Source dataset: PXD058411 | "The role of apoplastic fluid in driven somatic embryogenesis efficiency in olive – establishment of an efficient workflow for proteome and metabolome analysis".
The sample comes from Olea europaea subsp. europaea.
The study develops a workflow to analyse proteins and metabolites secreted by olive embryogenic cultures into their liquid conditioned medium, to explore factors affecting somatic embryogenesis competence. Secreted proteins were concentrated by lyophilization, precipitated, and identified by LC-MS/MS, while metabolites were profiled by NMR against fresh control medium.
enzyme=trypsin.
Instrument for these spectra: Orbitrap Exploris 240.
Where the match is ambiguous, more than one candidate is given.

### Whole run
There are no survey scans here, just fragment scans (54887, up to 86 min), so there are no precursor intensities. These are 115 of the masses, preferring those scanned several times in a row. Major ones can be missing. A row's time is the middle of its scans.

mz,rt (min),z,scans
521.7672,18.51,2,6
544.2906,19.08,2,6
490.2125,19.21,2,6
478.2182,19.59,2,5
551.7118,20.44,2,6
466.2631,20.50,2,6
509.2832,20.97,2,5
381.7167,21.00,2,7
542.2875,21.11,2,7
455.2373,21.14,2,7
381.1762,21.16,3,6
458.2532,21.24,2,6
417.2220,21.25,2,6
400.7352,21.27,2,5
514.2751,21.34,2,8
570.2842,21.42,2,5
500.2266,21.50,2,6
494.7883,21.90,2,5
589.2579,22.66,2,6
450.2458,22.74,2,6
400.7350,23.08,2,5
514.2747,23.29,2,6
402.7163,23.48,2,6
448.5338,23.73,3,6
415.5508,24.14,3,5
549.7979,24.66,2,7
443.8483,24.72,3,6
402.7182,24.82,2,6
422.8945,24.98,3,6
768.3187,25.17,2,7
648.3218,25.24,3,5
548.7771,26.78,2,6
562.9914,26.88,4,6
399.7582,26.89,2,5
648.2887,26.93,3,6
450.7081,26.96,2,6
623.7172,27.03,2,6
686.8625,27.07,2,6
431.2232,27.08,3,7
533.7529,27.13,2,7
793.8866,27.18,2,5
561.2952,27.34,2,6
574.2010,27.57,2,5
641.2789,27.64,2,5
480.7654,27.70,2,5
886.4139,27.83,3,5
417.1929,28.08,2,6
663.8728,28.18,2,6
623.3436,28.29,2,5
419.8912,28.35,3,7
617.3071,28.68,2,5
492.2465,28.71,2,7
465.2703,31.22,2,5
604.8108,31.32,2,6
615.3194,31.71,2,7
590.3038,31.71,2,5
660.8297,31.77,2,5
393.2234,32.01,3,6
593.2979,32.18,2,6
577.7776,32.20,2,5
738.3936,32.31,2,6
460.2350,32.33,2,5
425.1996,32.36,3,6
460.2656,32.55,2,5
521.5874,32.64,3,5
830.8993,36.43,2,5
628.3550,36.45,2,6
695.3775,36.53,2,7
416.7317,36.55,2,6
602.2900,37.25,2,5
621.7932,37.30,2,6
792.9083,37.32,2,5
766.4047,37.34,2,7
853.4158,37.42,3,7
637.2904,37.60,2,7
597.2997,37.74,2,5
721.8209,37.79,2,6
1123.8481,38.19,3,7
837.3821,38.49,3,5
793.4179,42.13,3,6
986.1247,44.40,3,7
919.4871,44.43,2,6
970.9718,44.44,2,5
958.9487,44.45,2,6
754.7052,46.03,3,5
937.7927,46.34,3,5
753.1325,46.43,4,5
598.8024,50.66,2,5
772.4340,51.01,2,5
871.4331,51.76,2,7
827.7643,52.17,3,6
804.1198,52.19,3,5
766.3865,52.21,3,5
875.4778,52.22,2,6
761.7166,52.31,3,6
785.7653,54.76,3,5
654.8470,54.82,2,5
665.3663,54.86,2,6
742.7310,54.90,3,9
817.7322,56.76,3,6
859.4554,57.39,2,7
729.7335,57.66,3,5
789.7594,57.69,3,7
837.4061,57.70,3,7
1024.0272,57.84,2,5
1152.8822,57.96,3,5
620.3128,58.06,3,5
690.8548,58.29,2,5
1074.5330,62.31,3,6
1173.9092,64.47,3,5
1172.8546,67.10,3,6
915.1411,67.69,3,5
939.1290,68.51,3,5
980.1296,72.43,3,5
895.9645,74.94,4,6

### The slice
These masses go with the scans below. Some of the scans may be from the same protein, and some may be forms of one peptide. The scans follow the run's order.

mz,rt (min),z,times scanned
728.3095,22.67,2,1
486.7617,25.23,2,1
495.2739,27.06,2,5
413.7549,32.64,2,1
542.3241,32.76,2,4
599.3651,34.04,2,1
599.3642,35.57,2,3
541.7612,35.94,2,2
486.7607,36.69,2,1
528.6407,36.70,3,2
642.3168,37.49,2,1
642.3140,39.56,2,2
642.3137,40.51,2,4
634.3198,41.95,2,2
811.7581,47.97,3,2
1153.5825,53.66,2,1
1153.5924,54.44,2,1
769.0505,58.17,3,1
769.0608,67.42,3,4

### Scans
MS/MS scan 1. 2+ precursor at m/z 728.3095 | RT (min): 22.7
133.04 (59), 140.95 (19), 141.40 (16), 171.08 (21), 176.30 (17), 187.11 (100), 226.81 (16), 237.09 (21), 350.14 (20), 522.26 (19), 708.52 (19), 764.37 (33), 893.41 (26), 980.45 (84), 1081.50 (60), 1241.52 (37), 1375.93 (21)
Fragment assignments: {"y4": 522.26, "y6 +NQ": 764.37, "y7 +E": 893.41, "y8 +S": 980.45, "y9 +T": 1081.50, "y10 +C(cam)": 1241.52, "a2": 187.11, "imm C(cam)": 133.04}
Sequence: DVC(cam)TSENQEFAR 0.99

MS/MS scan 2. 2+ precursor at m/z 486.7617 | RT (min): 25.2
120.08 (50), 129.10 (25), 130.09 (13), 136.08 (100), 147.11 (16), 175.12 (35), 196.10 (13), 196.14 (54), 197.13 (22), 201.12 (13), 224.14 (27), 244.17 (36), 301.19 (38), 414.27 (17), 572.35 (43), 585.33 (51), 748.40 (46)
Fragment assignments: {"y1 +K": 147.11, "y2 +P": 244.17, "y3 +G": 301.19, "y4 +L": 414.27, "y6 +GN": 585.33, "y7 +Y": 748.40, "y1-H2O": 129.10, "y1-NH3": 130.09, "a2": 197.13, "imm Y": 136.08}
Sequence: (pyro)-QLYGNLGPK 0.99

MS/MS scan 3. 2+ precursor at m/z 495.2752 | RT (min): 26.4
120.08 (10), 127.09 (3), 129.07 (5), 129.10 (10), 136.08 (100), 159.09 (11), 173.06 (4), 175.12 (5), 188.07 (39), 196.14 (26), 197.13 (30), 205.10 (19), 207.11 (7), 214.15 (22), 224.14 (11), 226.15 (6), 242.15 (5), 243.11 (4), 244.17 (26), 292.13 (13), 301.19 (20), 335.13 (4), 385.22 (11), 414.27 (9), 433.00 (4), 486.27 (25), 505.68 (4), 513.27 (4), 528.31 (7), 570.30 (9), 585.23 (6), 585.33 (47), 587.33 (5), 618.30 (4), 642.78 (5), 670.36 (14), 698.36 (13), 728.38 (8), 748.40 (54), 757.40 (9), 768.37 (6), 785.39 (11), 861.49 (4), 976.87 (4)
Against scan 2, the neutral mass is about 17.03 Da heavier. Recurring here: scan 2's y2, y3, y4, y6 and y7.
Fragment assignments: {"y2 +PK": 244.17, "y3 +G": 301.19, "y4 +L": 414.27, "y5 +N": 528.31, "y6 +G": 585.33, "y7 +Y": 748.40, "y8 +L": 861.49, "b2 +QL": 242.15, "y1-H2O": 129.10, "y2-H2O": 226.15, "b2-H2O": 224.14, "a2": 214.15, "prec-H2O^2+": 486.27, "int YGN": 335.13, "imm Y": 136.08}
Sequence: QLYGNLGPK 0.99

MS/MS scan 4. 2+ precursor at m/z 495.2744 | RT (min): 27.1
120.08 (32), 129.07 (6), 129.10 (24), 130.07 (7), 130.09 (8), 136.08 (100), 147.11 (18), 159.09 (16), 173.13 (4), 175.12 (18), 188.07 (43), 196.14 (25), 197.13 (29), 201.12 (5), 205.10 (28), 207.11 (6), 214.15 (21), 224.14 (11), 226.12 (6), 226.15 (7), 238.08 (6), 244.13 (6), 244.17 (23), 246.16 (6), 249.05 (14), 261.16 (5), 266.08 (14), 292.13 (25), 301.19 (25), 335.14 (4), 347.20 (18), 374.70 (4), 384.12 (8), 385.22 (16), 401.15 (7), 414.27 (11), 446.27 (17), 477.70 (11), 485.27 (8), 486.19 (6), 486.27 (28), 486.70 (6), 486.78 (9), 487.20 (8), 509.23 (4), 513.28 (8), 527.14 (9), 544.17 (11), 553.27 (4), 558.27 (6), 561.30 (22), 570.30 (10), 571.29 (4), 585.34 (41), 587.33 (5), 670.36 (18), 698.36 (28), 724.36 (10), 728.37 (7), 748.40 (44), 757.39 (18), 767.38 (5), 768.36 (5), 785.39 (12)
Same precursor as scan 3. The peaks in common include that scan's y2, y3, y4, y6 and y7.
Fragment assignments: {"y1 +K": 147.11, "y2 +P": 244.17, "y3 +G": 301.19, "y4 +L": 414.27, "y6 +GN": 585.34, "y7 +Y": 748.40, "y7^2+": 374.70, "y1-H2O": 129.10, "y1-NH3": 130.09, "y2-H2O": 226.15, "b2-H2O": 224.14, "b5-H2O": 558.27, "b7-H2O": 728.37, "a2": 214.15, "prec-H2O^2+": 486.27, "int YGN": 335.14, "imm Y": 136.08}
Sequence: QLYGNLGPK 0.99

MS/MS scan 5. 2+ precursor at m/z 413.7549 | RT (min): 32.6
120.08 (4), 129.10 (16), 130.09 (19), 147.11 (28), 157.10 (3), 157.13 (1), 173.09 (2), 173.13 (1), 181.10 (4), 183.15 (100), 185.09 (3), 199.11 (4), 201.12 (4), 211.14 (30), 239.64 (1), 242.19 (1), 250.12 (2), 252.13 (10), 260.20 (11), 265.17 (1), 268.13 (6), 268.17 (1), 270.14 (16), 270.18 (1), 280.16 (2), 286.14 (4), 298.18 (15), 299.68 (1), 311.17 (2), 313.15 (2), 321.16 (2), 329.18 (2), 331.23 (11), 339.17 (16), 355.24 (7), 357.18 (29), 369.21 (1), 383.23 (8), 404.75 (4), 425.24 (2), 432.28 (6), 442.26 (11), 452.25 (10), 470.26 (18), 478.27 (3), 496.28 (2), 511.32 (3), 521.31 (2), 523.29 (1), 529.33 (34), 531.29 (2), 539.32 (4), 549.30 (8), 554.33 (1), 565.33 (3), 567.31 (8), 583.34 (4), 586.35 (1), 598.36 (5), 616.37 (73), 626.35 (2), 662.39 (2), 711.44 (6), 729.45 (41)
Fragment assignments: {"y1 +K": 147.11, "y2 +I": 260.20, "y3 +A": 331.23, "y4 +T": 432.28, "y5 +P": 529.33, "y5^2+": 265.17, "y6 +S": 616.37, "y7 +L": 729.45, "b2 +PL": 211.14, "b3 +S": 298.18, "b5 +PT": 496.28, "b6 +A": 567.31, "y1-H2O": 129.10, "y1-NH3": 130.09, "y2-H2O": 242.19, "y5-H2O": 511.32, "y6-H2O": 598.36, "y6-H2O^2+": 299.68, "y7-H2O": 711.44, "b3-H2O": 280.16, "b5-H2O": 478.27, "b6-H2O": 549.30, "b7-H2O": 662.39, "a2": 183.15, "a3": 270.18, "a6": 539.32, "prec-H2O^2+": 404.75, "int SP-CO": 157.10, "int TA": 173.09, "int LS-CO": 173.13, "int PT-H2O": 181.10, "int SP": 185.09, "int PT": 199.11, "int LS": 201.12, "int PTA-H2O": 252.13, "int SPT-H2O": 268.13, "int PTA": 270.14, "int SPT": 286.14, "int SPTA": 357.18, "int PTAI": 383.23}
Sequence: PLSPTAIK 0.99

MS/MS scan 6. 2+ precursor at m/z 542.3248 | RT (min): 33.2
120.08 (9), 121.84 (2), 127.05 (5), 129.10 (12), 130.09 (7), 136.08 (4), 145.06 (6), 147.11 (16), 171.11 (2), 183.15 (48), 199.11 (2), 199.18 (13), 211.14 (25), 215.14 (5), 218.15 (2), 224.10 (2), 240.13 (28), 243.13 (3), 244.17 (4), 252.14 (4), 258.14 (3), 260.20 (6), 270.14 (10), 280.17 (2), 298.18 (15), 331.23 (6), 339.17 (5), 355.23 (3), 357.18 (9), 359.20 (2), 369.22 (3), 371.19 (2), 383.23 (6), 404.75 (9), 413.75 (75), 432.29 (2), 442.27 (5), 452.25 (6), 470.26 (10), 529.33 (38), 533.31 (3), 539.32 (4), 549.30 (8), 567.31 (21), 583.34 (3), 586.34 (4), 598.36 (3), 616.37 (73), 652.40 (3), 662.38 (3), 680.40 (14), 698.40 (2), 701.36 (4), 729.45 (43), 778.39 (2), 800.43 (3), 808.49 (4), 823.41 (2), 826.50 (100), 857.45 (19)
Relative to scan 5, this peptide measures about 257.14 Da heavier. Recurring here: scan 5's y1, y2, y3, y4, y5, y6 and y7.
Fragment assignments: {"y1 +K": 147.11, "y2 +I": 260.20, "y3 +A": 331.23, "y4 +T": 432.29, "y5 +P": 529.33, "y6 +S": 616.37, "y7 +L": 729.45, "y8 +P": 826.50, "y8^2+": 413.75, "b2 +GS": 145.06, "b3 +L": 258.14, "y1-H2O": 129.10, "y1-NH3": 130.09, "y6-H2O": 598.36, "y8-H2O": 808.49, "y8-H2O^2+": 404.75, "b2-H2O": 127.05, "b3-H2O": 240.13, "prec-H2O^2+": 533.31, "int PT-CO": 171.11, "int LP-CO": 183.15, "int PT": 199.11, "int LP": 211.14, "int PTA-H2O": 252.14, "int PTA": 270.14, "int SLP-H2O": 280.17, "int SLP": 298.18, "int SPTA": 357.18, "int PTAI": 383.23, "int PLSPTA": 567.31}
Sequence: GSLPLSPTAIK 0.99

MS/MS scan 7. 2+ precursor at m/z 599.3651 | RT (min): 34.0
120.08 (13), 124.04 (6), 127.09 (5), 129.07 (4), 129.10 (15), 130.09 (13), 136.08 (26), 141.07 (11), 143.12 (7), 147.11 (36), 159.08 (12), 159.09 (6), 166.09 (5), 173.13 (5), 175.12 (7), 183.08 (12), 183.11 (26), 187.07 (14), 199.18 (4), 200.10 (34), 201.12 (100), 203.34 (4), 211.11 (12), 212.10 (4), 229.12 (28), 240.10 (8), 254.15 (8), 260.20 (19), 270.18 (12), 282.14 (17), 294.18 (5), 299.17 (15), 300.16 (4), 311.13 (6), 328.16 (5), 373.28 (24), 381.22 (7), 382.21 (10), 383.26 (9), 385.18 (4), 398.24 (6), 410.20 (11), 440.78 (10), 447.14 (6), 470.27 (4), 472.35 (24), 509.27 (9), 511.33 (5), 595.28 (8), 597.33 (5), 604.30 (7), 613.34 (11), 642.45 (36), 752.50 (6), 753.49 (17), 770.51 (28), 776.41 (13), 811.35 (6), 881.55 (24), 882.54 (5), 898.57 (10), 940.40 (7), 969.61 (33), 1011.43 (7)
Fragment assignments: {"y1 +K": 147.11, "y2 +L": 260.20, "y3 +L": 373.28, "y4 +V": 472.35, "y6 +GI": 642.45, "y7 +Q": 770.51, "y8 +Q": 898.57, "y9 +A": 969.61, "b2 +EV": 229.12, "b3 +A": 300.16, "y1-H2O": 129.10, "y1-NH3": 130.09, "y7-NH3": 753.49, "y8-NH3": 881.55, "b2-H2O": 211.11, "b3-H2O": 282.14, "b4-H2O": 410.20, "b6-H2O": 595.28, "a2": 201.12, "int AQ": 200.10, "int GIV": 270.18, "int VAQ": 299.17, "int AQQ": 328.16, "int GIVL": 383.26, "int AQQG": 385.18}
Sequence: EVAQQGIVLLK 0.99

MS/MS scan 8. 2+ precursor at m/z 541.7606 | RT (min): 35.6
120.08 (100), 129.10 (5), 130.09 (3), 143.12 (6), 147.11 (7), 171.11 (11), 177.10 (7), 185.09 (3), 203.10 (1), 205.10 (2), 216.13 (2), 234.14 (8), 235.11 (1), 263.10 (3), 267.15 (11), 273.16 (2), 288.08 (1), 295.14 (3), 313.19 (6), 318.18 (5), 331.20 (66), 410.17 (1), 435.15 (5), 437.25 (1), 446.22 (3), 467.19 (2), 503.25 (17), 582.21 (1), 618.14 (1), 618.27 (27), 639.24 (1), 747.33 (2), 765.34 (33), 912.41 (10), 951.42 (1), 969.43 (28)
Fragment assignments: {"y1 +K": 147.11, "y2 +S": 234.14, "y3 +P": 331.20, "y4 +D": 446.22, "y5 +G": 503.25, "y6 +D": 618.27, "y7 +F": 765.34, "y8 +F": 912.41, "y9 +G": 969.43, "b2 +LG": 171.11, "b3 +F": 318.18, "y1-H2O": 129.10, "y1-NH3": 130.09, "y2-H2O": 216.13, "y3-H2O": 313.19, "y7-H2O": 747.33, "y9-H2O": 951.42, "a2": 143.12, "int GF-CO": 177.10, "int PS": 185.09, "int GF": 205.10, "int FD-CO": 235.11, "int FD": 263.10, "int FF-CO": 267.15, "int DGD": 288.08, "int FF": 295.14, "int FFD": 410.17, "int FDGD": 435.15, "int GFFD": 467.19, "imm F": 120.08}
Sequence: LGFFDGDPSK 0.99

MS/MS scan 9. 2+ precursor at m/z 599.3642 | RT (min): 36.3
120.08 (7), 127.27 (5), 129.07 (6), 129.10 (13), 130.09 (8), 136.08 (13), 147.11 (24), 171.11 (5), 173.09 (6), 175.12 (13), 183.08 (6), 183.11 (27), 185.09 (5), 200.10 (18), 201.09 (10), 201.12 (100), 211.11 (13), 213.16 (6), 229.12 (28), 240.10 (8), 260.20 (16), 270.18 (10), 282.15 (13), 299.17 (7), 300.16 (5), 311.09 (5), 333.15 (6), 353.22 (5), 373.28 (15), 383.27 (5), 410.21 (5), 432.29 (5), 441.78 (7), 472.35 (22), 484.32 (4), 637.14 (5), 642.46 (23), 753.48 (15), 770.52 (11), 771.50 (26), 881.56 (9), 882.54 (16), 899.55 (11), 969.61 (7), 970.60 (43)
Same precursor as scan 7, but 2 min later. The peaks in common include that scan's b3, y1, y2, y3, y4, y6, y7 and y9.
Fragment assignments: {"y1 +K": 147.11, "y2 +L": 260.20, "y3 +L": 373.28, "y4 +V": 472.35, "y6 +GI": 642.46, "y7 +Q": 770.52, "y9 +AQ": 969.61, "b2 +EV": 229.12, "b3 +A": 300.16, "y1-H2O": 129.10, "y1-NH3": 130.09, "y7-NH3": 753.48, "b2-H2O": 211.11, "b3-H2O": 282.15, "b4-H2O": 410.21, "a2": 201.12, "int VA": 171.11, "int AQ": 200.10, "int IV": 213.16, "int GIV": 270.18, "int VAQ": 299.17, "int GIVL": 383.27}
Sequence: EVAQQGIVLLK 0.99

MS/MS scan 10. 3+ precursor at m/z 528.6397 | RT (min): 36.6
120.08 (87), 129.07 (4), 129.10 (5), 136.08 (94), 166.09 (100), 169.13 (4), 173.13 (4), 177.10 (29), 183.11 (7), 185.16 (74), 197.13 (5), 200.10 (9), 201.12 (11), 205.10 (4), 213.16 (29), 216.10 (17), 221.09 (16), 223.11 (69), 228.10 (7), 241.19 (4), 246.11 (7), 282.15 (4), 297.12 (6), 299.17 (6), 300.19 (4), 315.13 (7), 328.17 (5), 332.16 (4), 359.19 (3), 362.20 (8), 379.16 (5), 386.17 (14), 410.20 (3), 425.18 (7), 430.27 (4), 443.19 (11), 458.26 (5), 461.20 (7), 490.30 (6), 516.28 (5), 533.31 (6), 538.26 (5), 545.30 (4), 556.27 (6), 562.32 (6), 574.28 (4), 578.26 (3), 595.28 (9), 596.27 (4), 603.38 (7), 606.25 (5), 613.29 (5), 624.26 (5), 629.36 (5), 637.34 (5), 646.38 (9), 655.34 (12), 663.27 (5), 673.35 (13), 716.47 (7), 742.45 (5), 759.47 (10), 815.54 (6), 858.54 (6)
Fragment assignments: {"y3 +NTK": 362.20, "y4 +K(carb)": 533.31, "y5 +L": 646.38, "y6 +L": 759.47, "y7 +V": 858.54, "b5": 556.27, "b6 +G": 613.29, "y1-H2O": 129.10, "y4-NH3": 516.28, "y5-NH3": 629.36, "y6-NH3": 742.45, "b3-H2O": 282.15, "b4-H2O": 410.20, "b5-H2O": 538.26, "b6-H2O": 595.28, "b6-NH3": 596.27, "a2": 201.12}
Sequence: EVAQQGIVLLK(carb)NTK 0.35 / anything else 0.65

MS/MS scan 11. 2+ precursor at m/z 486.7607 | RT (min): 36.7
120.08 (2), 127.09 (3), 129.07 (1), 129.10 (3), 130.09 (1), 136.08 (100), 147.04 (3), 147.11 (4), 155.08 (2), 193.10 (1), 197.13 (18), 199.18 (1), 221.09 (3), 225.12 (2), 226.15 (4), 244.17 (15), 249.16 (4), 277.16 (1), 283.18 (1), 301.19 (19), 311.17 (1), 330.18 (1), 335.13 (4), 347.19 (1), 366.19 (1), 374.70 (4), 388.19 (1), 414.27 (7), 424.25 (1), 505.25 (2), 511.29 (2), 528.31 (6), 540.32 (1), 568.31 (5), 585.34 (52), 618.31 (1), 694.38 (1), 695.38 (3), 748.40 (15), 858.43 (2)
Same precursor as scan 2, but 11 min later. Shared peaks include that scan's y1, y2, y3, y4, y6 and y7.
Fragment assignments: {"y1 +K": 147.11, "y2 +P": 244.17, "y3 +G": 301.19, "y4 +L": 414.27, "y5 +N": 528.31, "y6 +G": 585.34, "y7 +Y": 748.40, "y7^2+": 374.70, "b2 +(pyro)-QL": 225.12, "b3 +Y": 388.19, "y1-H2O": 129.10, "y1-NH3": 130.09, "y2-H2O": 226.15, "y3-H2O": 283.18, "y5-NH3": 511.29, "y6-NH3": 568.31, "y7-NH3^2+": 366.19, "a2": 197.13, "int GP-CO": 127.09, "int GP": 155.08, "int YG-CO": 193.10, "int YG": 221.09, "int LY-CO": 249.16, "int LY": 277.16, "int YGN": 335.13, "imm Y": 136.08}
Sequence: (pyro)-QLYGNLGPK 0.99

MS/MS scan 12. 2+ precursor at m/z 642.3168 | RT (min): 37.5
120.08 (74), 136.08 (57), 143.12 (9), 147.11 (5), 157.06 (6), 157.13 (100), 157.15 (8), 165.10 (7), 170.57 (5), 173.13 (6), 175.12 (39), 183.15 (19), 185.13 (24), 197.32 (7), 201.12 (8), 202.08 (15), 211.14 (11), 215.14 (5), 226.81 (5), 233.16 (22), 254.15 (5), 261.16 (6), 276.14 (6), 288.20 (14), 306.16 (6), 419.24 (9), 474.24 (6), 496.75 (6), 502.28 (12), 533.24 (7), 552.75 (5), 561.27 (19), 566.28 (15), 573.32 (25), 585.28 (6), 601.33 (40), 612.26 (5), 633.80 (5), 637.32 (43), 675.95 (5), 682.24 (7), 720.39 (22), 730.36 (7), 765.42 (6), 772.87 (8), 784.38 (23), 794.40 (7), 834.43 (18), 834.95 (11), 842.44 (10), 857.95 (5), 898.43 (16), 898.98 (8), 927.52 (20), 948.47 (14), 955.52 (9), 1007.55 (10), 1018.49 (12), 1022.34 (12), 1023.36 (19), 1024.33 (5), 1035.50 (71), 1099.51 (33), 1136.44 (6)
Fragment assignments: {"y1 +R": 175.12, "y2 +M": 306.16, "y3 +L": 419.24, "y4 +M(ox)": 566.28, "y5 +A": 637.32, "y6 +F": 784.38, "y7 +N": 898.43, "y9 +SN": 1099.51, "b2 +AI": 185.13, "y4-CH4SO": 502.28, "y5-CH4SO": 573.32, "y6-CH4SO": 720.39, "y7-CH4SO": 834.43, "y8-CH4SO": 948.47, "y9-CH4SO": 1035.50, "b3-H2O": 254.15, "a2": 157.13, "prec-NH3^2+": 633.80, "imm F": 120.08}
Sequence: AISNNFAM(ox)LMR 0.98

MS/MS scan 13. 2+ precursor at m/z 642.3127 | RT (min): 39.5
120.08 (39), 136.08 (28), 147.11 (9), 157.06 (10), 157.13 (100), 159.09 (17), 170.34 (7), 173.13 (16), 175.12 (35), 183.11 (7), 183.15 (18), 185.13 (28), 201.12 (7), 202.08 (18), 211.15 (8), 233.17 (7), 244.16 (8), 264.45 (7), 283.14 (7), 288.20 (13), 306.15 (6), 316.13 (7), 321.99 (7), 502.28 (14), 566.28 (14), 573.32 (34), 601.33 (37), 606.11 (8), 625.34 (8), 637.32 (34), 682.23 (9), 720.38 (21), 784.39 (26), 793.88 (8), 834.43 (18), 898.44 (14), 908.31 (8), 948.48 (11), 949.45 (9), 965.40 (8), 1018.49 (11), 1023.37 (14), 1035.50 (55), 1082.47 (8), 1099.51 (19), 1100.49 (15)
The same precursor as scan 12, but 2 min later. Recurring here: that scan's b2, y1, y2, y4, y5, y6, y7 and y9.
Fragment assignments: {"y1 +R": 175.12, "y2 +M": 306.15, "y4 +M(ox)L": 566.28, "y5 +A": 637.32, "y6 +F": 784.39, "y7 +N": 898.44, "y9 +SN": 1099.51, "b2 +AI": 185.13, "y5-CH4SO": 573.32, "y6-CH4SO": 720.38, "y7-CH4SO": 834.43, "y8-CH4SO": 948.48, "y9-CH4SO": 1035.50, "y9-NH3": 1082.47, "a2": 157.13, "a3": 244.16, "int IS-CO": 173.13, "int IS-H2O": 183.11, "int IS": 201.12, "int SN": 202.08, "int SNN": 316.13, "imm F": 120.08}
Sequence: AISNNFAM(ox)LMR 0.70 / AISNNFAMLM(ox)R 0.25
Positional isomers that this scan does not fully resolve.

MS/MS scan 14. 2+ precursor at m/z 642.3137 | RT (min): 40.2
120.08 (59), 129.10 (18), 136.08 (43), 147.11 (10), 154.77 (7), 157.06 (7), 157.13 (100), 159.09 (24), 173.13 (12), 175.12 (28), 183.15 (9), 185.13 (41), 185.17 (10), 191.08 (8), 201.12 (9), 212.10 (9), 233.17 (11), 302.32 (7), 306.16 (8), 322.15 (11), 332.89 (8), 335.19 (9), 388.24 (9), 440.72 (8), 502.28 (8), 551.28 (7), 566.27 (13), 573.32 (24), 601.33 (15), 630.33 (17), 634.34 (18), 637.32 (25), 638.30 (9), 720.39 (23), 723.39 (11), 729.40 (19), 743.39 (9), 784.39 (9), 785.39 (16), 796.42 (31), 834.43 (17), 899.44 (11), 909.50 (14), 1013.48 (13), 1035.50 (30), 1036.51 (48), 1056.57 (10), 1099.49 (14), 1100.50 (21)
The same precursor as scan 12, but 3 min later. A modification may sit on another residue here, which would move the fragments between the two sites. Recurring here: that scan's b2, y1, y5 and y6.
Fragment assignments: {"y1 +R": 175.12, "y2 +M(ox)": 322.15, "y5 +AML": 637.32, "y6 +F": 784.39, "b2 +AI": 185.13, "y5-CH4SO": 573.32, "y6-CH4SO": 720.39, "y7-CH4SO": 834.43, "y9-CH4SO": 1035.50, "a2": 157.13, "imm F": 120.08}
Sequence: AISNNFAMLM(ox)R 0.55 / AISNNFAM(ox)LMR 0.45
Positional isomers that this scan does not fully resolve.

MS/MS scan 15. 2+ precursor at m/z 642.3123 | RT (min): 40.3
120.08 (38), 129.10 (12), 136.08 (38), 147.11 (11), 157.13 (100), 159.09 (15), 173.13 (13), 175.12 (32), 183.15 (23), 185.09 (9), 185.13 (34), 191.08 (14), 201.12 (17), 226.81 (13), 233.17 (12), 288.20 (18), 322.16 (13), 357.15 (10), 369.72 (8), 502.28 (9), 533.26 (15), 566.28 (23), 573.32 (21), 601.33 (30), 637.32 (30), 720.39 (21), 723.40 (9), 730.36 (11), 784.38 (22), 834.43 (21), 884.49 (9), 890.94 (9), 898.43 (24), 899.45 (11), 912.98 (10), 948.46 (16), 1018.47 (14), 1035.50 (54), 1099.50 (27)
The same precursor as scan 12, but 3 min later. A modification may sit on another residue here, which would move the fragments between the two sites. Recurring here: scan 12's b2, y1, y4, y5, y6, y7 and y9.
Fragment assignments: {"y1 +R": 175.12, "y2 +M(ox)": 322.16, "y4 +ML": 566.28, "y5 +A": 637.32, "y6 +F": 784.38, "y7 +N": 898.43, "y9 +SN": 1099.50, "b2 +AI": 185.13, "y4-CH4SO": 502.28, "y5-CH4SO": 573.32, "y6-CH4SO": 720.39, "y7-CH4SO": 834.43, "y9-CH4SO": 1035.50, "a2": 157.13, "int IS-CO": 173.13, "int IS": 201.12, "imm F": 120.08}
Sequence: AISNNFAMLM(ox)R 0.85 / AISNNFAM(ox)LMR 0.15
Positional isomers that this scan does not fully resolve.

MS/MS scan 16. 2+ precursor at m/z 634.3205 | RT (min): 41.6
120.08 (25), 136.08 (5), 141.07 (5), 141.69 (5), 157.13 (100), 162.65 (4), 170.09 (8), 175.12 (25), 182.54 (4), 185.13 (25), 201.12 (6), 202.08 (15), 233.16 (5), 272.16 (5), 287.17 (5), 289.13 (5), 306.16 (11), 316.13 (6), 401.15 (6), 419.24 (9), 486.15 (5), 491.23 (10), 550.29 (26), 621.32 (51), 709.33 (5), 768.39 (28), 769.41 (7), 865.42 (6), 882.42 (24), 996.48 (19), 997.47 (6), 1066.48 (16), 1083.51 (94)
Compared with scan 15, the neutral mass is about 15.98 Da lighter. Shared peaks include scan 15's b2 and y1. Moved by the same mass: scan 15's y4 to 550.29, y5 to 621.32, y6 to 768.39, y7 to 882.42, y9 to 1083.51.
Fragment assignments: {"y1 +R": 175.12, "y2 +M": 306.16, "y3 +L": 419.24, "y4 +M": 550.29, "y5 +A": 621.32, "y6 +F": 768.39, "y7 +N": 882.42, "y8 +N": 996.48, "y9 +S": 1083.51, "b2 +AI": 185.13, "b3 +S": 272.16, "y2-NH3": 289.13, "y7-NH3": 865.42, "y9-NH3": 1066.48, "a2": 157.13, "int IS": 201.12, "int SN": 202.08, "imm F": 120.08}
Sequence: AISNNFAMLMR 0.99

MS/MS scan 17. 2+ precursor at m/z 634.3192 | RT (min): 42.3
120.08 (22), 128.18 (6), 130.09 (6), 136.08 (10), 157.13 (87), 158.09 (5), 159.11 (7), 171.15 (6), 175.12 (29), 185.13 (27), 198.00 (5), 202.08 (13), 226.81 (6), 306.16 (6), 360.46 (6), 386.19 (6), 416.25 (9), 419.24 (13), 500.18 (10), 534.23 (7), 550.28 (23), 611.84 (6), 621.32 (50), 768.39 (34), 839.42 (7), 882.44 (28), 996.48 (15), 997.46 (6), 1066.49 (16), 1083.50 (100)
The same precursor as scan 16. Shared peaks include scan 16's y2, y3, y4, y5, y6, y7, y8 and y9.
Fragment assignments: {"y1 +R": 175.12, "y2 +M": 306.16, "y3 +L": 419.24, "y4 +M": 550.28, "y5 +A": 621.32, "y6 +F": 768.39, "y7 +N": 882.44, "y8 +N": 996.48, "y9 +S": 1083.50, "b2 +AI": 185.13, "y1-NH3": 158.09, "y9-NH3": 1066.49, "a2": 157.13, "int SN": 202.08, "imm F": 120.08}
Sequence: AISNNFAMLMR 0.99

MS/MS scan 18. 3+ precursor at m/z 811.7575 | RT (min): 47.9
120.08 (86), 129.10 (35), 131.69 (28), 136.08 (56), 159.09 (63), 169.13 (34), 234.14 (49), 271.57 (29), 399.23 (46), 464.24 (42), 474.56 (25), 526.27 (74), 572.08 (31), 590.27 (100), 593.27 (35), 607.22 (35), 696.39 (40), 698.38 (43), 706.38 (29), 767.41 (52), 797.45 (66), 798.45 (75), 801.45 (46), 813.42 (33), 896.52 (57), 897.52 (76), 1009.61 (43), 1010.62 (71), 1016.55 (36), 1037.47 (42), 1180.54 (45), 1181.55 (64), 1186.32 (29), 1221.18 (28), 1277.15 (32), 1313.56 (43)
Fragment assignments: {"y2 +SK": 234.14, "y4 +TE": 464.24, "y5 +E": 593.27, "y11": 1180.54, "b8": 698.38, "b9 +V": 797.45, "b9^2+": 399.23, "b10 +V": 896.52, "b11 +L": 1009.61, "y1-H2O": 129.10, "y11 isotope": 1181.55}
Sequence: KVAAAADAVVLIMGSDQSIETESK 0.90

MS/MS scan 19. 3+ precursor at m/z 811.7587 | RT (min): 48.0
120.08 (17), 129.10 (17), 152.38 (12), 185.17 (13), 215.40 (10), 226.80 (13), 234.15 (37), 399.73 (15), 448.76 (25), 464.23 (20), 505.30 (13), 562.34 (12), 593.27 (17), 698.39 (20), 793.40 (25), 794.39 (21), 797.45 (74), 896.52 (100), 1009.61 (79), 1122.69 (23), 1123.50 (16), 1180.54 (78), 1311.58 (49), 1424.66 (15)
The same precursor as scan 18 and at about the same time. The peaks in common include that scan's b8, b9, b10, b11, y2, y4, y5 and y11.
Fragment assignments: {"y2 +SK": 234.15, "y4 +TE": 464.23, "y5 +E": 593.27, "y7 +SI": 793.40, "y10 +SDQ": 1123.50, "y11 +G": 1180.54, "y12 +M": 1311.58, "y13 +I": 1424.66, "b8": 698.39, "b9 +V": 797.45, "b10 +V": 896.52, "b10^2+": 448.76, "b11 +L": 1009.61, "b11^2+": 505.30, "b12 +I": 1122.69, "y1-H2O": 129.10}
Sequence: KVAAAADAVVLIMGSDQSIETESK 0.90

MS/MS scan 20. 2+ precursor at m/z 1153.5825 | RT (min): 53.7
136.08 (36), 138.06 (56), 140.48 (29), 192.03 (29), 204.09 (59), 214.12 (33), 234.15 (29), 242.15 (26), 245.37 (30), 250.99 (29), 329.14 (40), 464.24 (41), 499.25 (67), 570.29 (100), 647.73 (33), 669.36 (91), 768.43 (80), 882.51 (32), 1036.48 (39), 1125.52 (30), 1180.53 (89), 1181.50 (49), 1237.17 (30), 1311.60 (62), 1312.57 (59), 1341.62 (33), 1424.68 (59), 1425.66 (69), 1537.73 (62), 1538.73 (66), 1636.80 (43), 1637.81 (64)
Fragment assignments: {"y2 +SK": 234.15, "y4 +TE": 464.24, "y9": 1036.48, "y11 +GS": 1180.53, "y12 +M": 1311.60, "y13 +I": 1424.68, "y14 +L": 1537.73, "y15 +V": 1636.80, "b3 +VAA": 242.15, "b6 +AAD": 499.25, "b7 +A": 570.29, "b8 +V": 669.36, "b9 +V": 768.43, "int AAA": 214.12, "y14 isotope": 1538.73, "y15 isotope": 1637.81}
Sequence: VAAAADAVVLIMGSDQSIETESK at M+1 0.95

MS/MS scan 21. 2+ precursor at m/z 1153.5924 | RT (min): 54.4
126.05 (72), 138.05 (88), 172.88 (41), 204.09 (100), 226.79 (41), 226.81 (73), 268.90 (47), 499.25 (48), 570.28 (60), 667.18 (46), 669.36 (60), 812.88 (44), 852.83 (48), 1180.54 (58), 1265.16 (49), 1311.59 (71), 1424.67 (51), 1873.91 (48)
Fragment assignments: {"y11": 1180.54, "y12 +M": 1311.59, "y13 +I": 1424.67, "b6": 499.25, "b7 +A": 570.28, "b8 +V": 669.36}
Sequence: VAAAADAVVLIMGSDQSIETESK at M+1 0.90

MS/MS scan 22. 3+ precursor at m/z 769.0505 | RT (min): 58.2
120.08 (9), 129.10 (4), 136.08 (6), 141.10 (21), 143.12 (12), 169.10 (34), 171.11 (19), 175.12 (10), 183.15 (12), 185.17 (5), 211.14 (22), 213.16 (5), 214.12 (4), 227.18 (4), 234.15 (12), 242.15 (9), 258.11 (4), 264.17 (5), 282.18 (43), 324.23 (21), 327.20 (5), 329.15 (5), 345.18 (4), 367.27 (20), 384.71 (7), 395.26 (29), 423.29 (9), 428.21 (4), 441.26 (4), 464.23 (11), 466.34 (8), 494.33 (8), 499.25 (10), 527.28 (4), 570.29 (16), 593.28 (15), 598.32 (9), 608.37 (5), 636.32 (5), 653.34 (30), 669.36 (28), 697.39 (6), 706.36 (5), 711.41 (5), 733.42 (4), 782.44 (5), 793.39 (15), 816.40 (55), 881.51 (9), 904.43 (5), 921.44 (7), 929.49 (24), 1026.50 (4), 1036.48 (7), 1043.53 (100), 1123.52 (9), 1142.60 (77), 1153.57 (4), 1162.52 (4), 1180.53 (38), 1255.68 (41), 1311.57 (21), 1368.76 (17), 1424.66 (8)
Relative to scan 18, the neutral mass is about 128.12 Da lighter. Recurring here: scan 18's y2, y4, y5 and y11.
Fragment assignments: {"y2 +SK": 234.15, "y4 +TE": 464.23, "y5 +E": 593.28, "y6 +I": 706.36, "y7 +S": 793.39, "y9 +DQ": 1036.48, "y10 +S": 1123.52, "y11 +G": 1180.53, "y12 +M": 1311.57, "y13 +I": 1424.66, "b2 +VA": 171.11, "b3 +A": 242.15, "b6 +AAD": 499.25, "b7 +A": 570.29, "b8 +V": 669.36, "b10 +VL": 881.51, "y1-H2O": 129.10, "y3-H2O": 345.18, "y8-NH3": 904.43, "y11-H2O": 1162.52, "a2": 143.12, "int AAA": 214.12, "int AAD": 258.11, "int AAAD": 329.15}
Sequence: VAAAADAVVLIMGSDQSIETESK 0.90
Probable co-eluting peptide: APLLVNIYPYFAR (2+), giving b2 169.10, y1 175.12, b3 282.18, b5 494.33, b6 608.37, y5 653.34, y6 816.40, y7 929.49, y8 1043.53, y9 1142.60, y10 1255.68

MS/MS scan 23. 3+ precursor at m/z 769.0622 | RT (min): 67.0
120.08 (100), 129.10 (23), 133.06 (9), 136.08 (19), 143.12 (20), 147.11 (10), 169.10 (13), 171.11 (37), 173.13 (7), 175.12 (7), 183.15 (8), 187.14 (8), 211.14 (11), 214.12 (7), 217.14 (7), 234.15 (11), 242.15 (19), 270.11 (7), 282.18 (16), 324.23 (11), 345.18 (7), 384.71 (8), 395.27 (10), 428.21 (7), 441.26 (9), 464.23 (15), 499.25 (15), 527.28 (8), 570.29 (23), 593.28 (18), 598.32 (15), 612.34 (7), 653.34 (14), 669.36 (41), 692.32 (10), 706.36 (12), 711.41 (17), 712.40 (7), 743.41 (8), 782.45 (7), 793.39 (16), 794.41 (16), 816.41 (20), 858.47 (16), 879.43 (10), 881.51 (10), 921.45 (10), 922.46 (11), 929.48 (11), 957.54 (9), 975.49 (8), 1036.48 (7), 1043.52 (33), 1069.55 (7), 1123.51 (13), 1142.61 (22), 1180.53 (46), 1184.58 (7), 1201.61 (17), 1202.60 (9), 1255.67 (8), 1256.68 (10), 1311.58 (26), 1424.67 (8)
Same precursor as scan 22, but 9 min later. Shared peaks include scan 22's y5, y6, y7, y9, y10, y11, y12 and y13.
Fragment assignments: {"y1 +K": 147.11, "y2 +S": 234.15, "y4 +TE": 464.23, "y5 +E": 593.28, "y6 +I": 706.36, "y7 +S": 793.39, "y8 +Q": 921.45, "y9 +D": 1036.48, "y10 +S": 1123.51, "y11 +G": 1180.53, "y12 +M": 1311.58, "y13 +I": 1424.67, "b2 +VA": 171.11, "b3 +A": 242.15, "b6 +AAD": 499.25, "b7 +A": 570.29, "b8 +V": 669.36, "b10 +VL": 881.51, "y1-H2O": 129.10, "y3-H2O": 345.18, "a2": 143.12, "int AAA": 214.12}
Sequence: VAAAADAVVLIMGSDQSIETESK 0.99

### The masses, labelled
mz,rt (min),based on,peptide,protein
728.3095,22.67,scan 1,DVC(cam)TSENQEFAR,Beta-xylosidase alpha-L-arabinofuranosidase 2-like (A0A8S0P6X0)
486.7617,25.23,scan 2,(pyro)-QLYGNLGPK,Beta-xylosidase alpha-L-arabinofuranosidase 2-like (A0A8S0P6X0)
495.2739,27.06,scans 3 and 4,QLYGNLGPK,Beta-xylosidase alpha-L-arabinofuranosidase 2-like (A0A8S0P6X0)
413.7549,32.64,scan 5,PLSPTAIK,Beta-xylosidase alpha-L-arabinofuranosidase 2-like (A0A8S0P6X0)
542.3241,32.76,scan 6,GSLPLSPTAIK,Beta-xylosidase alpha-L-arabinofuranosidase 2-like (A0A8S0P6X0)
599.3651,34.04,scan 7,EVAQQGIVLLK,Beta-xylosidase alpha-L-arabinofuranosidase 2-like (A0A8S0P6X0)
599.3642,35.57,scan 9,EVAQQGIVLLK,Beta-xylosidase alpha-L-arabinofuranosidase 2-like (A0A8S0P6X0)
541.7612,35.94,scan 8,LGFFDGDPSK,Beta-xylosidase alpha-L-arabinofuranosidase 2-like (A0A8S0P6X0)
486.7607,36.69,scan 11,(pyro)-QLYGNLGPK,Beta-xylosidase alpha-L-arabinofuranosidase 2-like (A0A8S0P6X0)
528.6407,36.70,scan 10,EVAQQGIVLLK(carb)NTK (only a guess),"Beta-xylosidase alpha-L-arabinofuranosidase 2-like (A0A8S0P6X0), if the peptide is right"
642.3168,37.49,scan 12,AISNNFAM(ox)LMR,Beta-xylosidase alpha-L-arabinofuranosidase 2-like (A0A8S0P6X0)
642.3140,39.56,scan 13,AISNNFAM(ox)LMR (site uncertain),Beta-xylosidase alpha-L-arabinofuranosidase 2-like (A0A8S0P6X0)
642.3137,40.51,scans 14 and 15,AISNNFAMLM(ox)R (site uncertain),Beta-xylosidase alpha-L-arabinofuranosidase 2-like (A0A8S0P6X0)
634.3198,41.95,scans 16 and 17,AISNNFAMLMR,Beta-xylosidase alpha-L-arabinofuranosidase 2-like (A0A8S0P6X0)
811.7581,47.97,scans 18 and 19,KVAAAADAVVLIMGSDQSIETESK,Beta-xylosidase alpha-L-arabinofuranosidase 2-like (A0A8S0P6X0)
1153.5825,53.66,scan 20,VAAAADAVVLIMGSDQSIETESK at M+1,Beta-xylosidase alpha-L-arabinofuranosidase 2-like (A0A8S0P6X0)
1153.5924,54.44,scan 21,VAAAADAVVLIMGSDQSIETESK at M+1,Beta-xylosidase alpha-L-arabinofuranosidase 2-like (A0A8S0P6X0)
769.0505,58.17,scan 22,VAAAADAVVLIMGSDQSIETESK,Beta-xylosidase alpha-L-arabinofuranosidase 2-like (A0A8S0P6X0)
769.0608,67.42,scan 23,VAAAADAVVLIMGSDQSIETESK,Beta-xylosidase alpha-L-arabinofuranosidase 2-like (A0A8S0P6X0)

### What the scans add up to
- Scans 1, 2, 3, 4, 5, 6, 7, 8, 9, 11, 12, 13, 14, 15, 16, 17, 18, 19, 20, 21, 22 and 23: 9 peptides of Beta-xylosidase alpha-L-arabinofuranosidase 2-like (OLEA9_A062204, A0A8S0P6X0). These scans cover residues 358-410, 414-424 and 484-507 of its 771 residues. Scan 10 may belong here too.